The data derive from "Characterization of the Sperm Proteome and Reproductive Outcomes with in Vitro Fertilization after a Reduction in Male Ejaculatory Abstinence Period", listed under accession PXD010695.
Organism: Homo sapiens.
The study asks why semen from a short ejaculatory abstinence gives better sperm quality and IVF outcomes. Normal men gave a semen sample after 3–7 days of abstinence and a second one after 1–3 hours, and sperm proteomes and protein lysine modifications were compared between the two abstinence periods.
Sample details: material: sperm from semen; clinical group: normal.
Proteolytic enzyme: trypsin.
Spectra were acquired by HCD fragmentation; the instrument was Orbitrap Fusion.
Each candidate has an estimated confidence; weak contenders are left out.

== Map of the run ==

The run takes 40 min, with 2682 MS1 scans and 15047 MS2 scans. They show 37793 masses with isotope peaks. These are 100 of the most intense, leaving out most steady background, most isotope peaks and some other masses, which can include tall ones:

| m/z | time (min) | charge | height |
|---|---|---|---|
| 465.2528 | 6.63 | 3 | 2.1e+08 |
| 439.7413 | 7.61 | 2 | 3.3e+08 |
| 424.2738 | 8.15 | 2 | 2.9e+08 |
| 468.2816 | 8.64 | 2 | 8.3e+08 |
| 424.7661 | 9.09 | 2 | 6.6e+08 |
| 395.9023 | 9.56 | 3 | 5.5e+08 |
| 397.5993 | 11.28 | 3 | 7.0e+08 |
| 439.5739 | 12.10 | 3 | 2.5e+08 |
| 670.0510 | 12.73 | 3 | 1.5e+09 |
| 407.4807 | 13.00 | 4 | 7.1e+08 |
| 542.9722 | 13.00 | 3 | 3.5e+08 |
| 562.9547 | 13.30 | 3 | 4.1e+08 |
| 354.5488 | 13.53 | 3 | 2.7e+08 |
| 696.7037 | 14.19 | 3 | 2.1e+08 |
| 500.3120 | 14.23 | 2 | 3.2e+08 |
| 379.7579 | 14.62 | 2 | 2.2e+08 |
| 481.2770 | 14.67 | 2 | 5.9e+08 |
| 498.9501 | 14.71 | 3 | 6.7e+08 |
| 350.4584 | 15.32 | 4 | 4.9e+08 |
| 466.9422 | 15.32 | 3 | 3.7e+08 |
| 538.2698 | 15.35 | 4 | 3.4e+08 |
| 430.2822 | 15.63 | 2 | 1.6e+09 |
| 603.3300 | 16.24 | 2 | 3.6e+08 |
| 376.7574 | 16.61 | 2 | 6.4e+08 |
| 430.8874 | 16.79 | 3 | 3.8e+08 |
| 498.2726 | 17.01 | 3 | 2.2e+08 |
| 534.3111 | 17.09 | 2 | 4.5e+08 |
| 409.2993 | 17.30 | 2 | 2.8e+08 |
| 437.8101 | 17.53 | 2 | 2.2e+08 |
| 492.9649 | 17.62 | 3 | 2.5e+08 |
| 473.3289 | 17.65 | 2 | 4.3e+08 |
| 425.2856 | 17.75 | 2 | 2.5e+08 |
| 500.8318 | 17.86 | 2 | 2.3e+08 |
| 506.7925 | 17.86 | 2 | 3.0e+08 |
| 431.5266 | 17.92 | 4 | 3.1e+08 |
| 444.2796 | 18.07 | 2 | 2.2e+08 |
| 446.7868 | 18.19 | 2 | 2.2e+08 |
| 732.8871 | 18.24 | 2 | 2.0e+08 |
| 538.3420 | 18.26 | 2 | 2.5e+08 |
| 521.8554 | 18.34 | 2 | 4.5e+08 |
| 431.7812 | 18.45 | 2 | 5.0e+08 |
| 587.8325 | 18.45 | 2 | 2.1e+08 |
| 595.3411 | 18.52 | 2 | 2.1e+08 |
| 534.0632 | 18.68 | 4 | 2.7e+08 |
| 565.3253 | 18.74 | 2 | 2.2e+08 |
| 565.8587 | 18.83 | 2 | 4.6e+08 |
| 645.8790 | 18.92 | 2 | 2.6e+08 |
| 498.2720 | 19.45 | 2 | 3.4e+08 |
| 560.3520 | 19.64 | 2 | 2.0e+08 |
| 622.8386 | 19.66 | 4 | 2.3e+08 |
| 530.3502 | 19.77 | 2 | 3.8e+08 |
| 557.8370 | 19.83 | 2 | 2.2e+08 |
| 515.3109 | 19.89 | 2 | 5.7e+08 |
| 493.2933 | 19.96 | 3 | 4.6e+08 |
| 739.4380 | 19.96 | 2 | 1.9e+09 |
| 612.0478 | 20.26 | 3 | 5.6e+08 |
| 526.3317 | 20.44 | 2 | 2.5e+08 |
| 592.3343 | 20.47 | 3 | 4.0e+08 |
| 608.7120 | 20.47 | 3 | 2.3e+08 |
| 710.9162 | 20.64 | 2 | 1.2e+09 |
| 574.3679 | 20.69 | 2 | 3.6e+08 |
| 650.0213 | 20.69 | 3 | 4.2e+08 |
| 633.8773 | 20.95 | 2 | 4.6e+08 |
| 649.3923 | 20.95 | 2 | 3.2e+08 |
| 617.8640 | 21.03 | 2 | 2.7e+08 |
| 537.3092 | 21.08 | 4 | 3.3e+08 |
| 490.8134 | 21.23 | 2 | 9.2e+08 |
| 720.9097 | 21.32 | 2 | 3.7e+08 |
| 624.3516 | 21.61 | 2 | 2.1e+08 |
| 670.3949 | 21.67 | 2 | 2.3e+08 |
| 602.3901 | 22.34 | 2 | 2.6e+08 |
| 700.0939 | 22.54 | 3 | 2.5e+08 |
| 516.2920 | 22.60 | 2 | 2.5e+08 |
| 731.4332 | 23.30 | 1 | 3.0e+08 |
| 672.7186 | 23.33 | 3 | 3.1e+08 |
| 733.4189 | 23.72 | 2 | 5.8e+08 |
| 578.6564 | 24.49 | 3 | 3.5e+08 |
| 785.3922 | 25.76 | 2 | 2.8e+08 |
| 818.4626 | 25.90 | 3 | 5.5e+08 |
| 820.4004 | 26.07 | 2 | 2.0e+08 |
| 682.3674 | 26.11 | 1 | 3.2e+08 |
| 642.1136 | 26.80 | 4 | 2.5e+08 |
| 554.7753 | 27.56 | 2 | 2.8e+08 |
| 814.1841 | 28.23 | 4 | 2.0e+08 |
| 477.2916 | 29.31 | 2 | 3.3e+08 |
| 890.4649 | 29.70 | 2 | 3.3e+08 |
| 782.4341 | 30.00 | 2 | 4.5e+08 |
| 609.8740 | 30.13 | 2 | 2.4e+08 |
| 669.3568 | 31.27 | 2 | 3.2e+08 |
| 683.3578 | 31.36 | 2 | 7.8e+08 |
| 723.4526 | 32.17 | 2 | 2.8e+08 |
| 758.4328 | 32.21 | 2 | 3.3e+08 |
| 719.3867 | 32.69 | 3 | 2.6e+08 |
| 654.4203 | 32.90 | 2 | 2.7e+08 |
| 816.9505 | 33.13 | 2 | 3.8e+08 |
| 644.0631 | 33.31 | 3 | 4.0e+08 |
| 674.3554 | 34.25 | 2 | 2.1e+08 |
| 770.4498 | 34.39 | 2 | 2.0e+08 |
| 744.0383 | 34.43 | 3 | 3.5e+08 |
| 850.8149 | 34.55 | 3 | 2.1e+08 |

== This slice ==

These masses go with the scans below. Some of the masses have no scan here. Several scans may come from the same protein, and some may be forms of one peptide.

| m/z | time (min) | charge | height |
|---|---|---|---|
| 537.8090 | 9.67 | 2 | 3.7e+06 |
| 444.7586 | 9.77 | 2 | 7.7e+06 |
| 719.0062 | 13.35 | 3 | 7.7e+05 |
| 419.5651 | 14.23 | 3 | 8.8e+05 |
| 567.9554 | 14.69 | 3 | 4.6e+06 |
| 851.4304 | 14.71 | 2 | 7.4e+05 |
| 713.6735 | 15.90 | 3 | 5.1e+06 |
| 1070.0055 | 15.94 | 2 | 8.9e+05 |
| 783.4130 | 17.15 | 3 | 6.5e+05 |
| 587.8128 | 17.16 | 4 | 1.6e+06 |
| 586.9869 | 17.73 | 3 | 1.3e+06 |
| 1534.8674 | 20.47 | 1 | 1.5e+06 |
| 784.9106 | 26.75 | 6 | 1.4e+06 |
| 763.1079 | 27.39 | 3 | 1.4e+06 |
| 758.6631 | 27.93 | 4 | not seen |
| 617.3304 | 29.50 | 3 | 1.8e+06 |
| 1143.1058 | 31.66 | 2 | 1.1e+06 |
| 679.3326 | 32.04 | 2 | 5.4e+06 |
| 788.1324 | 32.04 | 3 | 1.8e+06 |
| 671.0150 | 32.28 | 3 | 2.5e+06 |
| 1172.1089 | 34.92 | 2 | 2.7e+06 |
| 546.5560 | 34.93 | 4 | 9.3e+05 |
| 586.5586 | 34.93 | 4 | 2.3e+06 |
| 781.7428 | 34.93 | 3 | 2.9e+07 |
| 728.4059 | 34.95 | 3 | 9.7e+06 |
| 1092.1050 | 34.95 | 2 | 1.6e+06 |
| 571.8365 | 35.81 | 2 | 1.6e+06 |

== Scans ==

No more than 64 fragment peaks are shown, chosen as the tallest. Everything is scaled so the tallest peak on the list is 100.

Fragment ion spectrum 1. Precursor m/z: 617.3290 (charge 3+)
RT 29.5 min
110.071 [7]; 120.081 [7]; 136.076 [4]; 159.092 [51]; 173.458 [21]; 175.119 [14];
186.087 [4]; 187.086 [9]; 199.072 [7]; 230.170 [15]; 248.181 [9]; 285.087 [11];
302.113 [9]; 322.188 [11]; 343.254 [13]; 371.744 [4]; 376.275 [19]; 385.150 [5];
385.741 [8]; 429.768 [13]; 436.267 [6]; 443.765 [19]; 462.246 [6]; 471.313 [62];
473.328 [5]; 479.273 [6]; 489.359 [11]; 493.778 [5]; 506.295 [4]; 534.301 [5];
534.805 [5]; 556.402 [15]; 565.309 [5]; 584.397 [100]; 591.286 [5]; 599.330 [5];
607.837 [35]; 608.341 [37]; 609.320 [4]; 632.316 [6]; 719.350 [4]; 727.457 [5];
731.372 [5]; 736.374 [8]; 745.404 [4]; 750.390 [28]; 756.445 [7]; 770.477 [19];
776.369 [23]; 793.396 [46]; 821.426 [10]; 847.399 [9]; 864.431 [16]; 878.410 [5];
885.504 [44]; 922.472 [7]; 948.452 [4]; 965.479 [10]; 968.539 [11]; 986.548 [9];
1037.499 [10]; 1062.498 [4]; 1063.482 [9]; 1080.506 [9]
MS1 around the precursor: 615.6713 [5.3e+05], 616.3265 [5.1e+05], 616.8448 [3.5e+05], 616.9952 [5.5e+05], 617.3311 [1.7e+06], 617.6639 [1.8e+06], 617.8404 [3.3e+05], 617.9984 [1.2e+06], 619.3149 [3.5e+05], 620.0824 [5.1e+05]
Proposed sequence: [TMT6plex]-LQLWDTAGQER[Deamidated]FR
Probability: 0.80
Not ruled out: none of these (0.20)
Ion assignments: y1+ = 175.12, y2+ = 322.19, y3+ = 479.27, y5+ = 736.37, y6+ = 793.40, y7+ = 864.43, y8+ = 965.48, y9+ = 1080.51, b1+ = 343.25, b2+ = 471.31, b3+ = 584.40, b4+ = 770.48, b5+ = 885.50, b6+ = 986.55, y3-NH3+ = 462.25, y4-NH3+ = 591.29, y5-NH3+ = 719.35, y6-NH3+ = 776.37, y7-NH3+ = 847.40, y8-NH3+ = 948.45, y9-H2O+ = 1062.50, y9-NH3+ = 1063.48, b6-H2O+ = 968.54, a3+ = 556.40, GQ internal = 186.09, WD internal = 302.11, F immonium = 120.08, W immonium = 159.09, whole tag = 230.17

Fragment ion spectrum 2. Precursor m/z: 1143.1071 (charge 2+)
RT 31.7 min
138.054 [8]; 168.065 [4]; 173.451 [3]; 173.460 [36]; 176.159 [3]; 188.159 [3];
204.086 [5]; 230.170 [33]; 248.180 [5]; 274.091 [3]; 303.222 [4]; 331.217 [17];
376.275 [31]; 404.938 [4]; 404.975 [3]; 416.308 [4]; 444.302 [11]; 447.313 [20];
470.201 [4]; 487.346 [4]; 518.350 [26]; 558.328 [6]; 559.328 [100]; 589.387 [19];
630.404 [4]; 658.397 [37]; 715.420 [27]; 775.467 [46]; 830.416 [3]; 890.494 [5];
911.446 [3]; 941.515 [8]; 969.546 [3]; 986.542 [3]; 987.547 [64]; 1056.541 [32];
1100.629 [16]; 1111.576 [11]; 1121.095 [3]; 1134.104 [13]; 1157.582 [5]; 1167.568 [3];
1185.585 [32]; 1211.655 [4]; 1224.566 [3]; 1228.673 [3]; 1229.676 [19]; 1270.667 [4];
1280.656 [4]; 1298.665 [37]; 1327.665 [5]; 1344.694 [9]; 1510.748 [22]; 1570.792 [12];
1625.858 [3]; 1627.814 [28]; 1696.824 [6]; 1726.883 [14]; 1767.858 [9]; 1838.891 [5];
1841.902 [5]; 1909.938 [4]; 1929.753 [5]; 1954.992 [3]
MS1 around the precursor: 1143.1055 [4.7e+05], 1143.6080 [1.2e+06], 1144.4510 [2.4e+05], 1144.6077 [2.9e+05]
Proposed sequence: [TMT6plex]-TLDVGPEDELPDWAAAK[TMT6plex]
Probability: 0.99
Ion assignments: y1+ = 376.28, y2+ = 447.31, y3+ = 518.35, y4+ = 589.39, y5+ = 775.47, y6+ = 890.49, y7+ = 987.55, y8+ = 1100.63, y9+ = 1229.68, y10+ = 1344.69, y12+ = 1570.79, y13+ = 1627.81, y14+ = 1726.88, y15+ = 1841.90, y16+ = 1954.99, b1+ = 331.22, b2+ = 444.30, b3+ = 559.33, b4+ = 658.40, b5+ = 715.42, b7+ = 941.52, b8+ = 1056.54, b9+ = 1185.59, b10+ = 1298.67, b12+ = 1510.75, b13+ = 1696.82, b14+ = 1767.86, b15+ = 1838.89, b16+ = 1909.94, y9-H2O+ = 1211.66, y10-NH3+ = 1327.67, b9-H2O+ = 1167.57, b10-H2O+ = 1280.66, a1+ = 303.22, a2+ = 416.31, a4+ = 630.40, a9+ = 1157.58, a10+ = 1270.67, p-H2O++ = 1134.10, PDWA internal = 470.20, whole tag = 230.17

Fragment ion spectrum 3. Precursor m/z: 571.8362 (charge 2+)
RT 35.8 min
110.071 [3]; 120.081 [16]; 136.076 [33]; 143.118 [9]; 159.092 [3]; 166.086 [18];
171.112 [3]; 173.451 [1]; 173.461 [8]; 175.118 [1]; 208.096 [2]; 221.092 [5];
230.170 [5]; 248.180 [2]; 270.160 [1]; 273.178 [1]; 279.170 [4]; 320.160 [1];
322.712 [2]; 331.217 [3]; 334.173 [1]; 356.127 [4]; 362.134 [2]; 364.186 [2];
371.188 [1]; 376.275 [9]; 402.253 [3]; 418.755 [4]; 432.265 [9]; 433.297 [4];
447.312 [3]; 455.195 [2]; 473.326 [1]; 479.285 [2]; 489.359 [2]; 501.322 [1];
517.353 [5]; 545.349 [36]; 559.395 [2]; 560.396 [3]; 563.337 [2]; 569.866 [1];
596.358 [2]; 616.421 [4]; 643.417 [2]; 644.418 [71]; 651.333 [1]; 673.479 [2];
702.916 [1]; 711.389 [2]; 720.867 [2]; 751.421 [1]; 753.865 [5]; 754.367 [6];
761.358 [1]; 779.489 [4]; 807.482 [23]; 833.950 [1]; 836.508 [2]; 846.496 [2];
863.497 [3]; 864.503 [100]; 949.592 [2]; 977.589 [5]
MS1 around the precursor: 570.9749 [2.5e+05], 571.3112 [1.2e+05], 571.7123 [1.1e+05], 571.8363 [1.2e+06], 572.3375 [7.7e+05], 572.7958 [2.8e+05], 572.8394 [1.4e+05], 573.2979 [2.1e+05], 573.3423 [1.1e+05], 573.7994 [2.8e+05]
Proposed sequence: [TMT6plex]-TTLVYGIF
Probability: 0.99
Ion assignments: y1+ = 166.09, y2+ = 279.17, b1+ = 331.22, b2+ = 432.27, b3+ = 545.35, b4+ = 644.42, b5+ = 807.48, b6+ = 864.50, b7+ = 977.59, b6-H2O+ = 846.50, a3+ = 517.35, a4+ = 616.42, a5+ = 779.49, a6+ = 836.51, a7+ = 949.59, GI-CO internal = 143.12, GI internal = 171.11, YG internal = 221.09, VYG internal = 320.16, YGI internal = 334.17, F immonium = 120.08, Y immonium = 136.08, whole tag = 230.17

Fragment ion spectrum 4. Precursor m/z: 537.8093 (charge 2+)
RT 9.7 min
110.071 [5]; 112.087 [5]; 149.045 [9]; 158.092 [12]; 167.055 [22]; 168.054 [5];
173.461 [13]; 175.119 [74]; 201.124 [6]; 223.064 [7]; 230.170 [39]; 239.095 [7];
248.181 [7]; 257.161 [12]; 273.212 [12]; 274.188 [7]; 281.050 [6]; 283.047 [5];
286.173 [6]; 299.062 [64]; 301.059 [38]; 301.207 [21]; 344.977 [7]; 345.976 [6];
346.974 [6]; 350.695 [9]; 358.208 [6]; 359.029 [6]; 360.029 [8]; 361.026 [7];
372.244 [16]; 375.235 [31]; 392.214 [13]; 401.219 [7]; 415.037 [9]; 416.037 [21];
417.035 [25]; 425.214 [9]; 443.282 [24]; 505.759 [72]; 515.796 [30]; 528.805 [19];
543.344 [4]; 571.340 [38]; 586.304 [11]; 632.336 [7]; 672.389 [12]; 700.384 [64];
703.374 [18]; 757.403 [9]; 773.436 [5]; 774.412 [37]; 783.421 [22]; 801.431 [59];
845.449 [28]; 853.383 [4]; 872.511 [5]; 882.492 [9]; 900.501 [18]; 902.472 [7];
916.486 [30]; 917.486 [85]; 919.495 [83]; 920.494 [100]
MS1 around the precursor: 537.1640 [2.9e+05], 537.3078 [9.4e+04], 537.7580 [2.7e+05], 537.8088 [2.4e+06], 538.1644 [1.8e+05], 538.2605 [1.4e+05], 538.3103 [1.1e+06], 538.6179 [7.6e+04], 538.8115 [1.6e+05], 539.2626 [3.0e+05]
Proposed sequence: [TMT6plex]-AAAQETVR
Probability: 0.99
Ion assignments: y1+ = 175.12, y2+ = 274.19, y3+ = 375.24, y5+ = 632.34, y6+ = 703.37, y7+ = 774.41, b1+ = 301.21, b2+ = 372.24, b3+ = 443.28, b4+ = 571.34, b5+ = 700.38, b6+ = 801.43, b7+ = 900.50, y1-NH3+ = 158.09, y2-NH3+ = 257.16, y3-NH3+ = 358.21, b6-H2O+ = 783.42, b7-H2O+ = 882.49, a1+ = 273.21, a4+ = 543.34, a5+ = 672.39, a6+ = 773.44, p-H2O++ = 528.81, R-NH3 immonium = 112.09, whole tag = 230.17

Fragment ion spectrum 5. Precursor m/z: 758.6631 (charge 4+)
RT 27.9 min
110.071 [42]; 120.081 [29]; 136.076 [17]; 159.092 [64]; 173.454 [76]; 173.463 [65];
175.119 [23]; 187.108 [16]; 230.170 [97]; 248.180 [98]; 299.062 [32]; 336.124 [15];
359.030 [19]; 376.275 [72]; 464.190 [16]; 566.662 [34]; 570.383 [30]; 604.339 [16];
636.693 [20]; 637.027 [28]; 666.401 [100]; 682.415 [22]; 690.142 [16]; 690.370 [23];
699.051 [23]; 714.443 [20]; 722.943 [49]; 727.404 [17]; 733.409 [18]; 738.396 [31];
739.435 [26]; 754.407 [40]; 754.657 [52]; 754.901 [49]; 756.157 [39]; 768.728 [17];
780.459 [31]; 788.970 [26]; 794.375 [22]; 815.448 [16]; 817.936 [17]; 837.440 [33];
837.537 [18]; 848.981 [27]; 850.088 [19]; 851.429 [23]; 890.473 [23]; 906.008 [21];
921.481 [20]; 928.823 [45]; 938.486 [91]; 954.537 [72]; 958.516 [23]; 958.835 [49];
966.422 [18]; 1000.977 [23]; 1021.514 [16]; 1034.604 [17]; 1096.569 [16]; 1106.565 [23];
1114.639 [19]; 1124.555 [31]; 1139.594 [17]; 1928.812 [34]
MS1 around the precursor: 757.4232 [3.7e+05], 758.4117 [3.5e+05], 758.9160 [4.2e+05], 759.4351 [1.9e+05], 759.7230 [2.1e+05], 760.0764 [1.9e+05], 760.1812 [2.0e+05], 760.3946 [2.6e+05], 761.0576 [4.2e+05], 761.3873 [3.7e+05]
Proposed sequence: [TMT6plex]-MISEFTWPNHDLPSDK[TMT6plex]EAVK[TMT6plex]
Probability: 0.99
Ion assignments: y1+ = 376.28, y8++ = 666.40, y9++ = 722.94, y10++ = 780.46, y11++ = 848.98, y12++ = 906.01, y12+++ = 604.34, y13++ = 954.54, y13+++ = 636.69, b4+ = 690.37, b5+ = 837.44, b6+ = 938.49, b7+ = 1124.56, b11++ = 794.38, b7-H2O+ = 1106.57, a7+ = 1096.57, p-NH3++++ = 754.41, PNHD internal = 464.19, H immonium = 110.07, F immonium = 120.08, W immonium = 159.09, whole tag = 230.17, y13+++ isotope = 637.03, p-NH3++++ isotope = 754.66

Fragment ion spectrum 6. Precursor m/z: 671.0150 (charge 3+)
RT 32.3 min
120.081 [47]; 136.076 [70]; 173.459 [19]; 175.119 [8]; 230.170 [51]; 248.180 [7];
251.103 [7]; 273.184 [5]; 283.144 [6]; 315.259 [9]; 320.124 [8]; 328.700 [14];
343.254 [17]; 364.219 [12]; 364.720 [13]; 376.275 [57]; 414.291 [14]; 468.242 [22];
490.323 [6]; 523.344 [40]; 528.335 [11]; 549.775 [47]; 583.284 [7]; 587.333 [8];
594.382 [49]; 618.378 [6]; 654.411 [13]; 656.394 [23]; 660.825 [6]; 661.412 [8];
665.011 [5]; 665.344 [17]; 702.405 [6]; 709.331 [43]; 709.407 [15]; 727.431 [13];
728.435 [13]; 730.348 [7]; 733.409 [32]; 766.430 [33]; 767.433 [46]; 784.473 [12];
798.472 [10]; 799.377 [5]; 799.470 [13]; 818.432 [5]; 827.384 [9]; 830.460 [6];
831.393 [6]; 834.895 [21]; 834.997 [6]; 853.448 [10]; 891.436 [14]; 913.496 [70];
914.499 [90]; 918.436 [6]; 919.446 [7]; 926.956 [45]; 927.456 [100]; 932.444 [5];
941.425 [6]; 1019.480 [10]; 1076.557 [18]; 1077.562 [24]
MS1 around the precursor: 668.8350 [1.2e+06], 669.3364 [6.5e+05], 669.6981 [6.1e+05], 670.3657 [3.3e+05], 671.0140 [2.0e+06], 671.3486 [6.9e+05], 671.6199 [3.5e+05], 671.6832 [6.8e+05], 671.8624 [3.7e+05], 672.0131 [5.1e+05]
Proposed sequence: no confident match

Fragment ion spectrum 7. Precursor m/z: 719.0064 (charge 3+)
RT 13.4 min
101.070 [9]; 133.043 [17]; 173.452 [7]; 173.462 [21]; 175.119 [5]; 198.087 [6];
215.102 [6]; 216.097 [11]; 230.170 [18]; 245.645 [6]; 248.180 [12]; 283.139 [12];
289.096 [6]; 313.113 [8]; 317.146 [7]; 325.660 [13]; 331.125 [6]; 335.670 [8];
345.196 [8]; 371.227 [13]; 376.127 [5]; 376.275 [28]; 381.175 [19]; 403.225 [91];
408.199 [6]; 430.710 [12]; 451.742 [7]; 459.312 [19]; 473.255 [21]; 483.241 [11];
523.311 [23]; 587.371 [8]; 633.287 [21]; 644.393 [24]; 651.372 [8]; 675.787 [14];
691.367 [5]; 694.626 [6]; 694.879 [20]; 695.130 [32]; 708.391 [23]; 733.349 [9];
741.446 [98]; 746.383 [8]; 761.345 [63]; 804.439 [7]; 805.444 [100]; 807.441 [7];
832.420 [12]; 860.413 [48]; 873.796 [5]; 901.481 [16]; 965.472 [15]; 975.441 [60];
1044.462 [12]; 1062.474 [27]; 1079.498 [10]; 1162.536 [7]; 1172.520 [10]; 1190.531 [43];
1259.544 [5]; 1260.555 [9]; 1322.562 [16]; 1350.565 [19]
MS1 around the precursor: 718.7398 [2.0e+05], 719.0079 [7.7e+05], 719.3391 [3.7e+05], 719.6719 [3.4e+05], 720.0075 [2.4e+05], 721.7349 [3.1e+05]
Proposed sequence: [TMT6plex]-DQC[Carbamidomethyl]QVDSQC[Carbamidomethyl]PGQM[Oxidation]K[TMT6plex]
Probability: 0.99
Ion assignments: y1+ = 376.28, y2+ = 523.31, y3+ = 651.37, y4+ = 708.39, y5+ = 805.44, y5++ = 403.23, y6+ = 965.47, y6++ = 483.24, b1+ = 345.20, b2+ = 473.26, b3+ = 633.29, b4+ = 761.35, b5+ = 860.41, b6+ = 975.44, b7+ = 1062.47, b8+ = 1190.53, b9+ = 1350.57, y2-CH4SO+ = 459.31, y3-CH4SO+ = 587.37, y4-CH4SO+ = 644.39, y4-NH3+ = 691.37, y5-CH4SO+ = 741.45, y5-CH4SO++ = 371.23, y6-CH4SO+ = 901.48, b7-H2O+ = 1044.46, b8-H2O+ = 1172.52, a4+ = 733.35, a5+ = 832.42, a8+ = 1162.54, a9+ = 1322.56, SQ-H2O internal = 198.09, VD internal = 215.10, SQ internal = 216.10, PGQ internal = 283.14, QC[Carbamidomethyl] internal = 289.10, DSQ-H2O internal = 313.11, DSQ internal = 331.13, SQC[Carbamidomethyl] internal = 376.13, Q immonium = 101.07, C(cam) immonium = 133.04, whole tag = 230.17

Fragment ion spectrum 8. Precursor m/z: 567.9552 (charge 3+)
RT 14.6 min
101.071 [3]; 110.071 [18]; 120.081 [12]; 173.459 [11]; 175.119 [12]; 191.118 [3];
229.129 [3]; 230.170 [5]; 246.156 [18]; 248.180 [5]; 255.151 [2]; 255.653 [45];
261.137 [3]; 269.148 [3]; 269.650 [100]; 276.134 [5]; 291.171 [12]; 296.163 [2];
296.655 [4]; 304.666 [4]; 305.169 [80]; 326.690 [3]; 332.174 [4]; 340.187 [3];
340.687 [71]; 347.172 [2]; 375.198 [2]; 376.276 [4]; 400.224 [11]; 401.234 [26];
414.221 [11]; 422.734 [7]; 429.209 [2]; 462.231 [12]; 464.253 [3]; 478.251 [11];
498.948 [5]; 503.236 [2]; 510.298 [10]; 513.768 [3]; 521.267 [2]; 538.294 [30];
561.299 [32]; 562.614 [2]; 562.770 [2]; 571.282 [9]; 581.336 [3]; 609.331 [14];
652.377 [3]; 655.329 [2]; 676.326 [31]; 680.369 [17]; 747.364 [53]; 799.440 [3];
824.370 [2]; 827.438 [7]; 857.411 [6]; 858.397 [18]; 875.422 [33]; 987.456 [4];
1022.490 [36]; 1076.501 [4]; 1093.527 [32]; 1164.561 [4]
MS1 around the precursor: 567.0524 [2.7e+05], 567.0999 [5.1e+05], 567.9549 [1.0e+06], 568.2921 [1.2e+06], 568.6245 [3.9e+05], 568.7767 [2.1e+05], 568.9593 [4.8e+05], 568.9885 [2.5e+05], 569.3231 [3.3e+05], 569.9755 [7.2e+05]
Proposed sequence: [TMT6plex]-GNHAAFQADVSEAR
Probability: 0.99
Ion assignments: y1+ = 175.12, y2+ = 246.16, y3+ = 375.20, y4+ = 462.23, y5+ = 561.30, y6+ = 676.33, y7+ = 747.36, y8+ = 875.42, y9+ = 1022.49, y10+ = 1093.53, y11+ = 1164.56, b2+ = 401.23, b3+ = 538.29, b3++ = 269.65, b4+ = 609.33, b4++ = 305.17, b5+ = 680.37, b5++ = 340.69, b6+ = 827.44, b6++ = 414.22, b7++ = 478.25, b8++ = 513.77, b9++ = 571.28, y2-NH3+ = 229.13, y8-H2O+ = 857.41, y8-NH3+ = 858.40, y8-H2O++ = 429.21, y9-NH3++ = 503.24, y10-NH3+ = 1076.50, b3-NH3+ = 521.27, b3-NH3++ = 261.14, b4-H2O++ = 296.16, b4-NH3++ = 296.66, b5-NH3++ = 332.17, b9-NH3++ = 562.77, b11-H2O++ = 655.33, a3+ = 510.30, a4+ = 581.34, a5+ = 652.38, a6+ = 799.44, FQ internal = 276.13, AFQ internal = 347.17, Q immonium = 101.07, H immonium = 110.07, F immonium = 120.08, whole tag = 230.17

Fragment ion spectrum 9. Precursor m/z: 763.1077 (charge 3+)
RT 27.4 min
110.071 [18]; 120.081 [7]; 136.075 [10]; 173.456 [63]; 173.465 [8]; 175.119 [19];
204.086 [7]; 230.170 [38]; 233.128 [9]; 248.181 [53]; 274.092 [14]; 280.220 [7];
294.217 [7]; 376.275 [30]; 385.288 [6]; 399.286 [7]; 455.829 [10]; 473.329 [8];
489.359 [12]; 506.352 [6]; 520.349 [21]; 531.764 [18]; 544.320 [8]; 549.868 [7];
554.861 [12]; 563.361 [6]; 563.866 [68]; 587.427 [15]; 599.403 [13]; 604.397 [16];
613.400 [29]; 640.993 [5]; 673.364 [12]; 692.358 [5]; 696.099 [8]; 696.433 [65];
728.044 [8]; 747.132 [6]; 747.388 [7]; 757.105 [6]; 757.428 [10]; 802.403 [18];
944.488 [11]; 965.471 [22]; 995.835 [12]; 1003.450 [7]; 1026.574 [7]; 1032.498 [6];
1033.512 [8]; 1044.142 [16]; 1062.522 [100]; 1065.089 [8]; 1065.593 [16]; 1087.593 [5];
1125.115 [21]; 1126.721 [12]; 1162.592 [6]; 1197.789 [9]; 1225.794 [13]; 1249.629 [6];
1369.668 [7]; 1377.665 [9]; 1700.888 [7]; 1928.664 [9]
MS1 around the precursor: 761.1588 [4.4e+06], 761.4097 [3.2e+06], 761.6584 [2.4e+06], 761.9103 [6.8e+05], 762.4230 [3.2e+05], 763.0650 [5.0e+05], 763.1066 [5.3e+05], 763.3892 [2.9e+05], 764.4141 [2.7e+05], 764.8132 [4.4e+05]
Proposed sequence: [TMT6plex]-K[TMT6plex]PLLESVPYEEALANR
Probability: 0.99
Ion assignments: y1+ = 175.12, y5+ = 544.32, y6+ = 673.36, y7+ = 802.40, y8+ = 965.47, y9+ = 1062.52, y9++ = 531.76, y12+ = 1377.67, y15+ = 1700.89, b1+ = 587.43, b1++ = 294.22, b3++ = 399.29, b4++ = 455.83, b5++ = 520.35, b6+ = 1126.72, b6++ = 563.87, b7+ = 1225.79, b7++ = 613.40, b6-H2O++ = 554.86, b7-H2O++ = 604.40, p-H2O+++ = 757.11, p-NH3+++ = 757.43, Y immonium = 136.08, whole tag = 230.17

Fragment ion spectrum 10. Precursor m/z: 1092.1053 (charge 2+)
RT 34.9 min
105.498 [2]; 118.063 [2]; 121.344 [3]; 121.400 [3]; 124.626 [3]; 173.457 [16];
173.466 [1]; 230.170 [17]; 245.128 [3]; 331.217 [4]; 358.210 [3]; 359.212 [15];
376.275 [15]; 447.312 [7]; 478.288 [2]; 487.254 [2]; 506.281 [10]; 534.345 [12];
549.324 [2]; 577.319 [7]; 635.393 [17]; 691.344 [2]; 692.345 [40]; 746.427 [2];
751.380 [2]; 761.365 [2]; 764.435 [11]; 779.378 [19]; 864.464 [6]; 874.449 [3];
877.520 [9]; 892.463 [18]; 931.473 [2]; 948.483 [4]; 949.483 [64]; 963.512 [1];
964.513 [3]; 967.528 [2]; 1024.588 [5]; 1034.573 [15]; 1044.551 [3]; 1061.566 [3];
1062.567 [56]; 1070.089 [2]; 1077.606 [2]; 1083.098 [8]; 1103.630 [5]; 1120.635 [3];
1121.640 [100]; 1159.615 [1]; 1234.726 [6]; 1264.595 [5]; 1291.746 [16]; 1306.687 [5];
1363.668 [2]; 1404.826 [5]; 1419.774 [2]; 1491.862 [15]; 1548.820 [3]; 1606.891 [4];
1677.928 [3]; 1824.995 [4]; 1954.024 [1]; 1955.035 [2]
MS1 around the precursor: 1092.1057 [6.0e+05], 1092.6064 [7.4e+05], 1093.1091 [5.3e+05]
Proposed sequence: [TMT6plex]-EFADSLGIPFLETSAK[TMT6plex]
Probability: 0.99
Ion assignments: y1+ = 376.28, y2+ = 447.31, y3+ = 534.35, y4+ = 635.39, y5+ = 764.44, y6+ = 877.52, y7+ = 1024.59, y8+ = 1121.64, y9+ = 1234.73, y10+ = 1291.75, y11+ = 1404.83, y12+ = 1491.86, y13+ = 1606.89, y14+ = 1677.93, y15+ = 1825.00, b1+ = 359.21, b2+ = 506.28, b3+ = 577.32, b4+ = 692.35, b5+ = 779.38, b6+ = 892.46, b7+ = 949.48, b8+ = 1062.57, b9+ = 1159.62, b10+ = 1306.69, b11+ = 1419.77, b12+ = 1548.82, y8-H2O+ = 1103.63, b5-H2O+ = 761.37, b6-H2O+ = 874.45, b7-H2O+ = 931.47, b8-H2O+ = 1044.55, a1+ = 331.22, a2+ = 478.29, a3+ = 549.32, a5+ = 751.38, a6+ = 864.46, a8+ = 1034.57, p-H2O++ = 1083.10, PF internal = 245.13, IPF internal = 358.21, PFLE internal = 487.25, whole tag = 230.17

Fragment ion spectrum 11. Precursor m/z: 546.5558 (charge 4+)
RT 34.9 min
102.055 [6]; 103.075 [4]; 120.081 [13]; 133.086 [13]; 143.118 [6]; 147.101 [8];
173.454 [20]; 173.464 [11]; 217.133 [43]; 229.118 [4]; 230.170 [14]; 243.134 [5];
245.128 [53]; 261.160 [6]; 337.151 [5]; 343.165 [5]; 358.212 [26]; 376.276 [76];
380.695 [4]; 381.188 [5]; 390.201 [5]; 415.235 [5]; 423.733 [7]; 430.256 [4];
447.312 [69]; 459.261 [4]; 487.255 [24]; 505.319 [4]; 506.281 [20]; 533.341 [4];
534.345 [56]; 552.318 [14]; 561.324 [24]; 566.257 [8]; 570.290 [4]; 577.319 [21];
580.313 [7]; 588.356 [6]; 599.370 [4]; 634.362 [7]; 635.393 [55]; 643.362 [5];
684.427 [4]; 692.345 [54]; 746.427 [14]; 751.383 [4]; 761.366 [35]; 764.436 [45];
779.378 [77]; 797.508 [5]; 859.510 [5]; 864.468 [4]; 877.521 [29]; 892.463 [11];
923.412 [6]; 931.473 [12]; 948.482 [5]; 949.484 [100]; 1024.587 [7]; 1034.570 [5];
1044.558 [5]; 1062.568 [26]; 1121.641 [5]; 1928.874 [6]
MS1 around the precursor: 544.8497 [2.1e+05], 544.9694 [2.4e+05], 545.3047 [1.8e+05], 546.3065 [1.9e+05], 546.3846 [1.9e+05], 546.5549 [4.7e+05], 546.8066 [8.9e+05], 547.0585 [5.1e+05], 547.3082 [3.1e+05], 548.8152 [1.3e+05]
Same neutral mass as scan 10, in a different charge state and at about the same time. Shared peaks include scan 10's y1+, y2+, y3+, y4+, y5+, y6+, y7+ and y8+.
Proposed sequence: [TMT6plex]-EFADSLGIPFLETSAK[TMT6plex]
Probability: 0.99
Ion assignments: y1+ = 376.28, y2+ = 447.31, y3+ = 534.35, y4+ = 635.39, y5+ = 764.44, y6+ = 877.52, y7+ = 1024.59, y8+ = 1121.64, y8++ = 561.32, b2+ = 506.28, b3+ = 577.32, b4+ = 692.35, b5+ = 779.38, b6+ = 892.46, b7+ = 949.48, b8+ = 1062.57, y6-H2O+ = 859.51, y6-H2O++ = 430.26, y8-H2O++ = 552.32, b5-H2O+ = 761.37, b7-H2O+ = 931.47, b8-H2O+ = 1044.56, a5+ = 751.38, a6+ = 864.47, a8+ = 1034.57, PF-CO internal = 217.13, LE internal = 243.13, PF internal = 245.13, FL internal = 261.16, IPF internal = 358.21, FLE internal = 390.20, GIPF internal = 415.24, PFLE internal = 487.26, E immonium = 102.06, F immonium = 120.08, whole tag = 230.17

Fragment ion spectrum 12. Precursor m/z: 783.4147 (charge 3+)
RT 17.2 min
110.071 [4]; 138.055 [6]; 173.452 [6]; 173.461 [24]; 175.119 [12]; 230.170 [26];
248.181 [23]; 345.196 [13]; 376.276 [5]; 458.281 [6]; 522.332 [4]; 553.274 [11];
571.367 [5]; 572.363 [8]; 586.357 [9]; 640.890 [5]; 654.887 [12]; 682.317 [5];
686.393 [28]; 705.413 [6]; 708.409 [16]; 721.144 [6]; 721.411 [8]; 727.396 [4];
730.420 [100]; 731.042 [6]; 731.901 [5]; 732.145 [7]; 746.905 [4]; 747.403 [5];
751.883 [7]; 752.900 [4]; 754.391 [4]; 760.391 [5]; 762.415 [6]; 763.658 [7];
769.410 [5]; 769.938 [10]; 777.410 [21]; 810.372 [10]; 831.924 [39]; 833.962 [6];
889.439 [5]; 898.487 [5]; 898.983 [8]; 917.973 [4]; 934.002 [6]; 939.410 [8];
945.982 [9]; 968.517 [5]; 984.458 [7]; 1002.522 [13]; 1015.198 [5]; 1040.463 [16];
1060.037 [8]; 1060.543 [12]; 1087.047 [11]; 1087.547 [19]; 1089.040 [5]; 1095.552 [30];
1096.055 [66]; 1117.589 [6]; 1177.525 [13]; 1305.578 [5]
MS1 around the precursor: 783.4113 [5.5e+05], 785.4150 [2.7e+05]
Proposed sequence: [TMT6plex]-DIIDK[TMT6plex]QHTEQEASYGR
Probability: 0.99
Ion assignments: y1+ = 175.12, y5+ = 553.27, y6+ = 682.32, y7+ = 810.37, y8+ = 939.41, y9+ = 1040.46, y10+ = 1177.53, y11+ = 1305.58, y12++ = 831.92, y13++ = 889.44, y14++ = 945.98, y15++ = 1002.52, b1+ = 345.20, b2+ = 458.28, b3+ = 571.37, b4+ = 686.39, b5++ = 522.33, b6++ = 586.36, b7++ = 654.89, b8++ = 705.41, b9++ = 769.94, b10++ = 833.96, b11++ = 898.49, b12++ = 934.00, b13-H2O++ = 968.52, p-H2O+++ = 777.41, H immonium = 110.07, whole tag = 230.17, b11++ isotope = 898.98

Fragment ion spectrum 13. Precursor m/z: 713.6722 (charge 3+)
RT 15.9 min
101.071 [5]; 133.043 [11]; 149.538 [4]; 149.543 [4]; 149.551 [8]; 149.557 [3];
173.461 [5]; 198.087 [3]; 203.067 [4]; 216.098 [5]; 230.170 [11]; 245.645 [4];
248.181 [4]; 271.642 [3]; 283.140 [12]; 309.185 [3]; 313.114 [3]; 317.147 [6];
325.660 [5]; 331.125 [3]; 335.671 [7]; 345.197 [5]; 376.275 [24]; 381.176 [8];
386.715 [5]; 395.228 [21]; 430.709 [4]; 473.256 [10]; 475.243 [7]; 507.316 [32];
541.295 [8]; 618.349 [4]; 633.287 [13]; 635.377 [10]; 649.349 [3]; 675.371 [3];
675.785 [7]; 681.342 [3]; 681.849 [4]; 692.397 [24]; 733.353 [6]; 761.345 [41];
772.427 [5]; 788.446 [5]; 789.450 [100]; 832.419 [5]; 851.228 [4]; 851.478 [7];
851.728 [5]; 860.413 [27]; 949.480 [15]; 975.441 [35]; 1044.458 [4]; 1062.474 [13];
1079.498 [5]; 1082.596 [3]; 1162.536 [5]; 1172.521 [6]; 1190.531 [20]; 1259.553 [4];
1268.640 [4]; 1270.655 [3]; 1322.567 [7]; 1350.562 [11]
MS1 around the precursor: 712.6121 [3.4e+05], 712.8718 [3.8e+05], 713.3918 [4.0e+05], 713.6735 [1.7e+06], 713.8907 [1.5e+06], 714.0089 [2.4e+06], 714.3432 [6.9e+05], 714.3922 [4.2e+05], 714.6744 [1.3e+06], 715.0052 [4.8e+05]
Against scan 7, this peptide measures about 16.00 Da lighter. Shared peaks include scan 7's b3+, b4+, b5+, b6+, b7+, b8+, b9+ and y1+. Shifted by that mass, divided by the ion's charge: that scan's y2+ to 507.32, y3+ to 635.38, y4+ to 692.40, y5+ to 789.45, y5++ to 395.23.
Proposed sequence: [TMT6plex]-DQC[Carbamidomethyl]QVDSQC[Carbamidomethyl]PGQMK[TMT6plex]
Probability: 0.99
Ion assignments: y1+ = 376.28, y2+ = 507.32, y3+ = 635.38, y4+ = 692.40, y5+ = 789.45, y5++ = 395.23, y6+ = 949.48, y6++ = 475.24, b1+ = 345.20, b2+ = 473.26, b3+ = 633.29, b4+ = 761.35, b5+ = 860.41, b6+ = 975.44, b7+ = 1062.47, b8+ = 1190.53, b9+ = 1350.56, y3-NH3+ = 618.35, y4-NH3+ = 675.37, y5-NH3+ = 772.43, y5-NH3++ = 386.72, b7-H2O+ = 1044.46, b8-H2O+ = 1172.52, a4+ = 733.35, a5+ = 832.42, a8+ = 1162.54, a9+ = 1322.57, SQ-H2O internal = 198.09, DS internal = 203.07, SQ internal = 216.10, PGQ internal = 283.14, DSQ-H2O internal = 313.11, DSQ internal = 331.13, Q immonium = 101.07, C(cam) immonium = 133.04, whole tag = 230.17

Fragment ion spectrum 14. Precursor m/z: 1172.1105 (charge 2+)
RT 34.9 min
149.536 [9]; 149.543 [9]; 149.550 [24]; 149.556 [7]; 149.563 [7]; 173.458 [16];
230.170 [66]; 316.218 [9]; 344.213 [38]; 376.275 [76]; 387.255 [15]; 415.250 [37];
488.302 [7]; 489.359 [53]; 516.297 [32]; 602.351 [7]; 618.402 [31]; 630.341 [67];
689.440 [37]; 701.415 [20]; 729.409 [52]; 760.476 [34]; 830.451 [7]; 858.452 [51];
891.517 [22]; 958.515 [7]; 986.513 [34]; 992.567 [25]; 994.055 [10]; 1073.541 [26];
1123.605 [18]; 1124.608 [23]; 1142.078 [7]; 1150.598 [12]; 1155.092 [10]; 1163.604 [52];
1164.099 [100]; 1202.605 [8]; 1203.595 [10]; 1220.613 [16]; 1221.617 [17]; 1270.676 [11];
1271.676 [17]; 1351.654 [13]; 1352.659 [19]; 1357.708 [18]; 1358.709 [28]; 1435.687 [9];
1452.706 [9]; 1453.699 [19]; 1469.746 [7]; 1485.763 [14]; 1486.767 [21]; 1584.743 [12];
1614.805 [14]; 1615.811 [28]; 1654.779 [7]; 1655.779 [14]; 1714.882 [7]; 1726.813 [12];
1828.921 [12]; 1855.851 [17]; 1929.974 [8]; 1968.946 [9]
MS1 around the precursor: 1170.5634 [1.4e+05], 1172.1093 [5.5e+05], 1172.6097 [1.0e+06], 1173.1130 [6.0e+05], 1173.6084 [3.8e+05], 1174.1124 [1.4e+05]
Proposed sequence: [TMT6plex]-NATNVEQSFMTMAAEIK[TMT6plex]
Probability: 0.99
Ion assignments: y1+ = 376.28, y2+ = 489.36, y3+ = 618.40, y4+ = 689.44, y5+ = 760.48, y6+ = 891.52, y7+ = 992.57, y8+ = 1123.61, y9+ = 1270.68, y10+ = 1357.71, y11+ = 1485.76, y12+ = 1614.81, b1+ = 344.21, b2+ = 415.25, b3+ = 516.30, b4+ = 630.34, b5+ = 729.41, b6+ = 858.45, b7+ = 986.51, b8+ = 1073.54, b9+ = 1220.61, b10+ = 1351.65, b11+ = 1452.71, b13+ = 1654.78, b9-H2O+ = 1202.61, b9-NH3+ = 1203.60, a1+ = 316.22, a2+ = 387.26, a3+ = 488.30, a5+ = 701.42, a7+ = 958.52, p-NH3++ = 1163.60, whole tag = 230.17, y8+ isotope = 1124.61, p-NH3++ isotope = 1164.10, b9+ isotope = 1221.62, y9+ isotope = 1271.68, b10+ isotope = 1352.66, y10+ isotope = 1358.71, y11+ isotope = 1486.77

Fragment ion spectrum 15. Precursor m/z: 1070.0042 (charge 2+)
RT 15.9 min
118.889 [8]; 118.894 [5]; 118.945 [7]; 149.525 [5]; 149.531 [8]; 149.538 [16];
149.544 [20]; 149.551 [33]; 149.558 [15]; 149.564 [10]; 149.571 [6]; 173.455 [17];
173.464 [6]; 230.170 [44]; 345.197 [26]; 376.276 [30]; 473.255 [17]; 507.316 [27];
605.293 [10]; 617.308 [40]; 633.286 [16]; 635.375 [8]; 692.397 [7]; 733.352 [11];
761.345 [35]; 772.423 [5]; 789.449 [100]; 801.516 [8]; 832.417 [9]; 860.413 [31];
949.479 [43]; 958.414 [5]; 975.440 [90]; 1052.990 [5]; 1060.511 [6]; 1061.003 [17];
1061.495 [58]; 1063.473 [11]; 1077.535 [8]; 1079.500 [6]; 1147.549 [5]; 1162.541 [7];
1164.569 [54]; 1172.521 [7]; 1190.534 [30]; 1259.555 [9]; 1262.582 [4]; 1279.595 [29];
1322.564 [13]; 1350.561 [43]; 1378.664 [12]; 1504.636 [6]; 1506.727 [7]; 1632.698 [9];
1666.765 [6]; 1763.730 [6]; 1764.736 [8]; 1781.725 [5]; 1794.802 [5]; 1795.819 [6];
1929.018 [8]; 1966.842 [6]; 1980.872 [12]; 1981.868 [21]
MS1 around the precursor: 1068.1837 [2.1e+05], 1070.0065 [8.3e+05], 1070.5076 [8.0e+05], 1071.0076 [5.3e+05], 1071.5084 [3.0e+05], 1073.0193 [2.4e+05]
The same neutral mass as scan 13, at another charge and at about the same time. The peaks in common include scan 13's b8+, b9+, y1+, y2+, y3+, y4+, y5+ and y6+.
Proposed sequence: [TMT6plex]-DQC[Carbamidomethyl]QVDSQC[Carbamidomethyl]PGQMK[TMT6plex]
Probability: 0.99
Ion assignments: y1+ = 376.28, y2+ = 507.32, y3+ = 635.38, y4+ = 692.40, y5+ = 789.45, y6+ = 949.48, y7+ = 1077.54, y8+ = 1164.57, y9+ = 1279.60, y10+ = 1378.66, y11+ = 1506.73, y12+ = 1666.77, y13+ = 1794.80, b1+ = 345.20, b2+ = 473.26, b3+ = 633.29, b4+ = 761.35, b5+ = 860.41, b6+ = 975.44, b8+ = 1190.53, b9+ = 1350.56, b11+ = 1504.64, b12+ = 1632.70, b13+ = 1763.73, y5-NH3+ = 772.42, y7-NH3+ = 1060.51, y8-NH3+ = 1147.55, b6-NH3+ = 958.41, b8-H2O+ = 1172.52, a3+ = 605.29, a4+ = 733.35, a5+ = 832.42, a8+ = 1162.54, a9+ = 1322.56, p-H2O++ = 1061.00, p-NH3++ = 1061.50, whole tag = 230.17, b13+ isotope = 1764.74, y13+ isotope = 1795.82

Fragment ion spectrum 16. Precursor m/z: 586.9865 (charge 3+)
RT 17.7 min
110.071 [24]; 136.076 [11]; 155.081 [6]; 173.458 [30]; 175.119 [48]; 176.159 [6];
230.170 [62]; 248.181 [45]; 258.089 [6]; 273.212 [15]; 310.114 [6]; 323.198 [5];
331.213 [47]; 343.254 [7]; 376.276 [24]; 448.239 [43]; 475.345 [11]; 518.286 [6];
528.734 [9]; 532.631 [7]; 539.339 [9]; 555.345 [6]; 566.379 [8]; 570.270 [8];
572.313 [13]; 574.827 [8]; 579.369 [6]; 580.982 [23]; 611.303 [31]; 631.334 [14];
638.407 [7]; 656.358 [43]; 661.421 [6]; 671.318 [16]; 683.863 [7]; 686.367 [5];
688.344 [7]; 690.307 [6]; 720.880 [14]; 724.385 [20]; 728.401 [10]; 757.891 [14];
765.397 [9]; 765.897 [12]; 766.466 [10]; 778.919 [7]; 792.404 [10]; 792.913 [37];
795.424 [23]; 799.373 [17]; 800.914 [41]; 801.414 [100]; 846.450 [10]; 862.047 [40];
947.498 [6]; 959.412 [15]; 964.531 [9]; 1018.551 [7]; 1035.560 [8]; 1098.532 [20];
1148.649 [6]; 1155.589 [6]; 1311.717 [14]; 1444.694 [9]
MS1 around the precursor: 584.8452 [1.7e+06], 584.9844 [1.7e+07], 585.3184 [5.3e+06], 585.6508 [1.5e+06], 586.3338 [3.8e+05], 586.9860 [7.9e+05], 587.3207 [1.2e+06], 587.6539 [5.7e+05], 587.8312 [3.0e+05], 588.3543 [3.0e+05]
Proposed sequence: [TMT6plex]-W[Dioxidation]YLATSDK[TMT6plex]ER
Probability: 0.90
Ion assignments: y1+ = 175.12, y3+ = 661.42, y3++ = 331.21, y6+ = 964.53, y7+ = 1035.56, y7++ = 518.29, y8+ = 1148.65, y8++ = 574.83, y9+ = 1311.72, y9++ = 656.36, b1+ = 448.24, b2+ = 611.30, b3+ = 724.39, b4+ = 795.42, b7+ = 1098.53, b8++ = 728.40, b9++ = 792.91, y5-NH3+ = 846.45, y6-NH3+ = 947.50, p-H2O+++ = 580.98, Y immonium = 136.08, whole tag = 230.17

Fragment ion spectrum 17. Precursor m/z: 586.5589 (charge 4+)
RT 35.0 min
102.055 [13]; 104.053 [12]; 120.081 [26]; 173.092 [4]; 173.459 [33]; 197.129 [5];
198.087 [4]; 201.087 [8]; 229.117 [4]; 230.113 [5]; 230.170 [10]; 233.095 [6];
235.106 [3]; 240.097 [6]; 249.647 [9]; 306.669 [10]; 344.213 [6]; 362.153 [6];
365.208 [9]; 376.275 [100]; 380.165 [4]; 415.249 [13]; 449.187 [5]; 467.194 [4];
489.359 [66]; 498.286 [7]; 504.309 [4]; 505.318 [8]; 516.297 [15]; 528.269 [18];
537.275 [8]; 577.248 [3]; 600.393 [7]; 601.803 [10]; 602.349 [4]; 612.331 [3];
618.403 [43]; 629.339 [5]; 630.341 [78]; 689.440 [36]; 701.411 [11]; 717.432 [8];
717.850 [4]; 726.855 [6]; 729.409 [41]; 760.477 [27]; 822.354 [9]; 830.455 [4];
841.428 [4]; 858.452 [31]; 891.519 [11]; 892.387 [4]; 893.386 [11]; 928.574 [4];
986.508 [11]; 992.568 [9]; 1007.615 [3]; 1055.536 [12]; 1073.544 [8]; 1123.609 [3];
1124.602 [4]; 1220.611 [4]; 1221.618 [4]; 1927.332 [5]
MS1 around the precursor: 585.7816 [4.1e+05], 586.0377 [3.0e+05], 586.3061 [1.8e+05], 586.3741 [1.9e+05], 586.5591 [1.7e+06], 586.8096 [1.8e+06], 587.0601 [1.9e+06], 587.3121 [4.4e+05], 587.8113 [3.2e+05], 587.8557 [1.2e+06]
Same neutral mass as scan 14, at another charge and at about the same time. The peaks in common include scan 14's y1+, y2+, y3+, y4+, y5+, y6+, y7+ and y8+.
Proposed sequence: [TMT6plex]-NATNVEQSFMTMAAEIK[TMT6plex]
Probability: 0.99
Ion assignments: y1+ = 376.28, y2+ = 489.36, y3+ = 618.40, y4+ = 689.44, y5+ = 760.48, y6+ = 891.52, y7+ = 992.57, y8+ = 1123.61, b1+ = 344.21, b2+ = 415.25, b3+ = 516.30, b4+ = 630.34, b5+ = 729.41, b6+ = 858.45, b7+ = 986.51, b8+ = 1073.54, b9+ = 1220.61, y3-H2O+ = 600.39, b3-H2O+ = 498.29, b4-H2O+ = 612.33, b6-NH3+ = 841.43, b8-H2O+ = 1055.54, a4+ = 602.35, a5+ = 701.41, a6+ = 830.46, AT internal = 173.09, AE internal = 201.09, VE internal = 229.12, MT internal = 233.10, SF internal = 235.11, FMT-H2O internal = 362.15, FMT internal = 380.17, SFMT internal = 467.19, E immonium = 102.06, M immonium = 104.05, F immonium = 120.08, whole tag = 230.17, b9+ isotope = 1221.62

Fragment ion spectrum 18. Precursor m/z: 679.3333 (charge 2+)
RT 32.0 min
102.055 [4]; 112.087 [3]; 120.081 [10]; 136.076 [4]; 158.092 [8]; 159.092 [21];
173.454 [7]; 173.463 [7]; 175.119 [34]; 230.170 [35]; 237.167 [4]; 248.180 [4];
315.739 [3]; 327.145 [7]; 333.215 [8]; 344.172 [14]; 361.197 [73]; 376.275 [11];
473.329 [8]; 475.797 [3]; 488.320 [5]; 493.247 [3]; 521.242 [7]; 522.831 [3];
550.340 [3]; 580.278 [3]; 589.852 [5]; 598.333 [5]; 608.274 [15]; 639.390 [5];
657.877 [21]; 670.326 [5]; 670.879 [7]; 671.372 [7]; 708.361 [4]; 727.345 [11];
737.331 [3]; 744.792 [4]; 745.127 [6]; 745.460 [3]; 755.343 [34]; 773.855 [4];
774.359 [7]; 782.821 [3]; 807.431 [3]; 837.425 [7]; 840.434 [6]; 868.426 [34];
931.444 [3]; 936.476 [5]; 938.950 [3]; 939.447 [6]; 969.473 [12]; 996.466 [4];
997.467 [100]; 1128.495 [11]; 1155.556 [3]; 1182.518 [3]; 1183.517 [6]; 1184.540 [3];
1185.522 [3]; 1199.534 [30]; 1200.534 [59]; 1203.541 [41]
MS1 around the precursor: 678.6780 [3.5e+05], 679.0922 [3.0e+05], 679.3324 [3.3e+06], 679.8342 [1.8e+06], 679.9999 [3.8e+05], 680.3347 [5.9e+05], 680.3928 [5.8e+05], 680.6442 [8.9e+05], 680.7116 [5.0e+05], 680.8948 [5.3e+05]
Proposed sequence: [TMT6plex]-MC[Carbamidomethyl]SFLEWR
Probability: 0.99
Ion assignments: y1+ = 175.12, y2+ = 361.20, y6+ = 837.43, b2+ = 521.24, b3+ = 608.27, b4+ = 755.34, b5+ = 868.43, b6+ = 997.47, y1-NH3+ = 158.09, y2-NH3+ = 344.17, b4-H2O+ = 737.33, a1+ = 333.22, a2+ = 493.25, a3+ = 580.28, a4+ = 727.35, a5+ = 840.43, a6+ = 969.47, p-H2O++ = 670.33, E immonium = 102.06, R-NH3 immonium = 112.09, F immonium = 120.08, W immonium = 159.09, whole tag = 230.17

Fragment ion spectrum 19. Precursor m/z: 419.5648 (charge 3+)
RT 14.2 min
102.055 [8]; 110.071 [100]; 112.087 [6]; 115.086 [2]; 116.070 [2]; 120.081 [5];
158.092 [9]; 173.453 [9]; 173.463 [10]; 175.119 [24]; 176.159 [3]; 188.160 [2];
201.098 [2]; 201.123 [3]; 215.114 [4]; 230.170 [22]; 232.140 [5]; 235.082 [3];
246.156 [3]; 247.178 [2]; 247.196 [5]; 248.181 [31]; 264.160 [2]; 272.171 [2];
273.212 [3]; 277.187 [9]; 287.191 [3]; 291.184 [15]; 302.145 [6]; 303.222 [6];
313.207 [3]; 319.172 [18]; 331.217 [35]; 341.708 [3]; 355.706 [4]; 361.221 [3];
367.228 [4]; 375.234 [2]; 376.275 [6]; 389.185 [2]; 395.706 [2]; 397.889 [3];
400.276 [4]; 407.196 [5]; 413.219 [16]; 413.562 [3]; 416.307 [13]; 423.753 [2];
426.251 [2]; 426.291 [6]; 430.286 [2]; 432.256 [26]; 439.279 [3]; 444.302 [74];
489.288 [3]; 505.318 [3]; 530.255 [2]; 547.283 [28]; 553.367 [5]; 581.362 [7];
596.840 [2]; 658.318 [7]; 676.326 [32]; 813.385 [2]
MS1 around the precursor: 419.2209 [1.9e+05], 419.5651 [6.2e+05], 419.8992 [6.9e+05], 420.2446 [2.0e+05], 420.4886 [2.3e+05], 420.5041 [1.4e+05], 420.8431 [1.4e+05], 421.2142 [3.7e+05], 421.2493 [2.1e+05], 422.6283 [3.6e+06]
Proposed sequence: [TMT6plex]-TLHEDLSGR
Probability: 0.99
Ion assignments: y1+ = 175.12, y2+ = 232.14, y3+ = 319.17, y4+ = 432.26, y5+ = 547.28, y6+ = 676.33, y7+ = 813.39, y7++ = 407.20, b1+ = 331.22, b2+ = 444.30, b3+ = 581.36, b3++ = 291.18, b4++ = 355.71, b5++ = 413.22, y1-NH3+ = 158.09, y2-NH3+ = 215.11, y3-NH3+ = 302.15, y5-NH3+ = 530.26, y6-H2O+ = 658.32, b2-H2O+ = 426.29, a1+ = 303.22, a2+ = 416.31, a3+ = 553.37, p-H2O+++ = 413.56, LS internal = 201.12, E immonium = 102.06, H immonium = 110.07, R-NH3 immonium = 112.09, whole tag = 230.17

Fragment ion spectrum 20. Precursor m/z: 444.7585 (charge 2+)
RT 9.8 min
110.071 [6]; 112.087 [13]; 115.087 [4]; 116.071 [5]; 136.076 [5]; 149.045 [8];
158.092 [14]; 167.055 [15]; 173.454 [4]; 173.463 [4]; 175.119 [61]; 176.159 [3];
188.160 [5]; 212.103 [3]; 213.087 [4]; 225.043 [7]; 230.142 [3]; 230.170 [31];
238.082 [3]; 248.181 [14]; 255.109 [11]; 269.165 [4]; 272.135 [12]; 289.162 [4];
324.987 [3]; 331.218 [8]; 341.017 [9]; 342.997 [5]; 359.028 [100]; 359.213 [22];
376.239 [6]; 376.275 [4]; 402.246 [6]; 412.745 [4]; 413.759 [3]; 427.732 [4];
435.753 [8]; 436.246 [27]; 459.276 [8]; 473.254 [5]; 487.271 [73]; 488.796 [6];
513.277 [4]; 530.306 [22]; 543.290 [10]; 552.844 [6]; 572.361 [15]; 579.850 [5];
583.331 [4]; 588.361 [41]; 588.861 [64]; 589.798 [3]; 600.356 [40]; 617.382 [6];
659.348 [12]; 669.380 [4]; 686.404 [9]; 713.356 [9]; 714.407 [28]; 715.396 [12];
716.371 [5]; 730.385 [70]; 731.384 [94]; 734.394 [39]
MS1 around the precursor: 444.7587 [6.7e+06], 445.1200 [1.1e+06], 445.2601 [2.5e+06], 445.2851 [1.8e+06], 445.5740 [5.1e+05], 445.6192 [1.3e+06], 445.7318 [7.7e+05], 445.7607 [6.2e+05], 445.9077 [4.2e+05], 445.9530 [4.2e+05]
Proposed sequence: none found

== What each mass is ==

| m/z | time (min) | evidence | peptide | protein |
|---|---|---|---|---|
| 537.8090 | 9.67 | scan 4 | [TMT6plex]-AAAQETVR | HSD17B8 |
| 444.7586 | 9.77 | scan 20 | not assigned | - |
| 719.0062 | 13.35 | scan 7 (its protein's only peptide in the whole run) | [TMT6plex]-DQC[Carbamidomethyl]QVDSQC[Carbamidomethyl]PGQM[Oxidation]K[TMT6plex] | WFDC2 (rests on one peptide) |
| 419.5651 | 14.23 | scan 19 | [TMT6plex]-TLHEDLSGR | PPP1R21 |
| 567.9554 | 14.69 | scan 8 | [TMT6plex]-GNHAAFQADVSEAR | HSD17B8 |
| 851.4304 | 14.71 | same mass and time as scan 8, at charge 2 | [TMT6plex]-GNHAAFQADVSEAR | HSD17B8 |
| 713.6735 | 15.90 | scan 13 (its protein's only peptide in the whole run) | [TMT6plex]-DQC[Carbamidomethyl]QVDSQC[Carbamidomethyl]PGQMK[TMT6plex] | WFDC2 (rests on one peptide) |
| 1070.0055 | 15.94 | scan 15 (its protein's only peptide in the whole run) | [TMT6plex]-DQC[Carbamidomethyl]QVDSQC[Carbamidomethyl]PGQMK[TMT6plex] | WFDC2 (rests on one peptide) |
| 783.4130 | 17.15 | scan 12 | [TMT6plex]-DIIDK[TMT6plex]QHTEQEASYGR | MYO1D |
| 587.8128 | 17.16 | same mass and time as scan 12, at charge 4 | [TMT6plex]-DIIDK[TMT6plex]QHTEQEASYGR | MYO1D |
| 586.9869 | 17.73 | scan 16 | [TMT6plex]-W[Dioxidation]YLATSDK[TMT6plex]ER | AP1S1 |
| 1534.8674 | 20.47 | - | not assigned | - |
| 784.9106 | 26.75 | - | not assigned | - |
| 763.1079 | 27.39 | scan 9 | [TMT6plex]-K[TMT6plex]PLLESVPYEEALANR | PPP1R21 |
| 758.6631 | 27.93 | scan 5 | [TMT6plex]-MISEFTWPNHDLPSDK[TMT6plex]EAVK[TMT6plex] | MYO1D |
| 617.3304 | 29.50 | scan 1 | [TMT6plex]-LQLWDTAGQER[Deamidated]FR (uncertain) | RAB1A (or a close relative), if the peptide is right |
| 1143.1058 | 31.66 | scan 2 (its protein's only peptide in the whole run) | [TMT6plex]-TLDVGPEDELPDWAAAK[TMT6plex] | PHKG2 (rests on one peptide) |
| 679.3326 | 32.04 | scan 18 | [TMT6plex]-MC[Carbamidomethyl]SFLEWR | AP1S1 (or a close relative) |
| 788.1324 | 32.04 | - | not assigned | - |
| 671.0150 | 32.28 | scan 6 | not assigned | - |
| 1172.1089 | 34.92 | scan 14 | [TMT6plex]-NATNVEQSFMTMAAEIK[TMT6plex] | RAB1A |
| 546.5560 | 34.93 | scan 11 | [TMT6plex]-EFADSLGIPFLETSAK[TMT6plex] | RAB1A (or a close relative) |
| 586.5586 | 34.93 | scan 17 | [TMT6plex]-NATNVEQSFMTMAAEIK[TMT6plex] | RAB1A |
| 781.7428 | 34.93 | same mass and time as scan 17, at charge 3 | [TMT6plex]-NATNVEQSFMTMAAEIK[TMT6plex] | RAB1A |
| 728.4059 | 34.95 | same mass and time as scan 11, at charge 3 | [TMT6plex]-EFADSLGIPFLETSAK[TMT6plex] | RAB1A (or a close relative) |
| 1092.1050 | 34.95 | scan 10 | [TMT6plex]-EFADSLGIPFLETSAK[TMT6plex] | RAB1A (or a close relative) |
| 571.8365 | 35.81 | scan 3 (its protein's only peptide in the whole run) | [TMT6plex]-TTLVYGIF | SEMA3C (rests on one peptide) |

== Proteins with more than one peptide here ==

- Scans 4 and 8: 2 peptides of (3R)-3-hydroxyacyl-CoA dehydrogenase (HSD17B8, Q92506). These scans cover residues 46-53 and 67-80 of its 261 residues.
- Scans 5 and 12: 2 peptides of Unconventional myosin-Id (MYO1D, O94832). These scans cover residues 325-340 and 641-660 of its 1006 residues.
- Scans 9 and 19: 2 peptides of Protein phosphatase 1 regulatory subunit 21 (PPP1R21, Q6ZMI0). These scans cover residues 206-214 and 533-548 of its 780 residues.
- Scans 10, 11, 14 and 17: 2 peptides of Ras-related protein Rab-1A (RAB1A, P62820). These scans cover residues 141-173 of its 205 residues. 1 of the peptides could also come from a close relative. Scan 1 may belong here too.
- Scans 16 and 18: 2 peptides of AP-1 complex subunit sigma-1A (AP1S1, P61966). These scans cover residues 19-28 and 46-53 of its 158 residues. 1 of the peptides could also come from a close relative.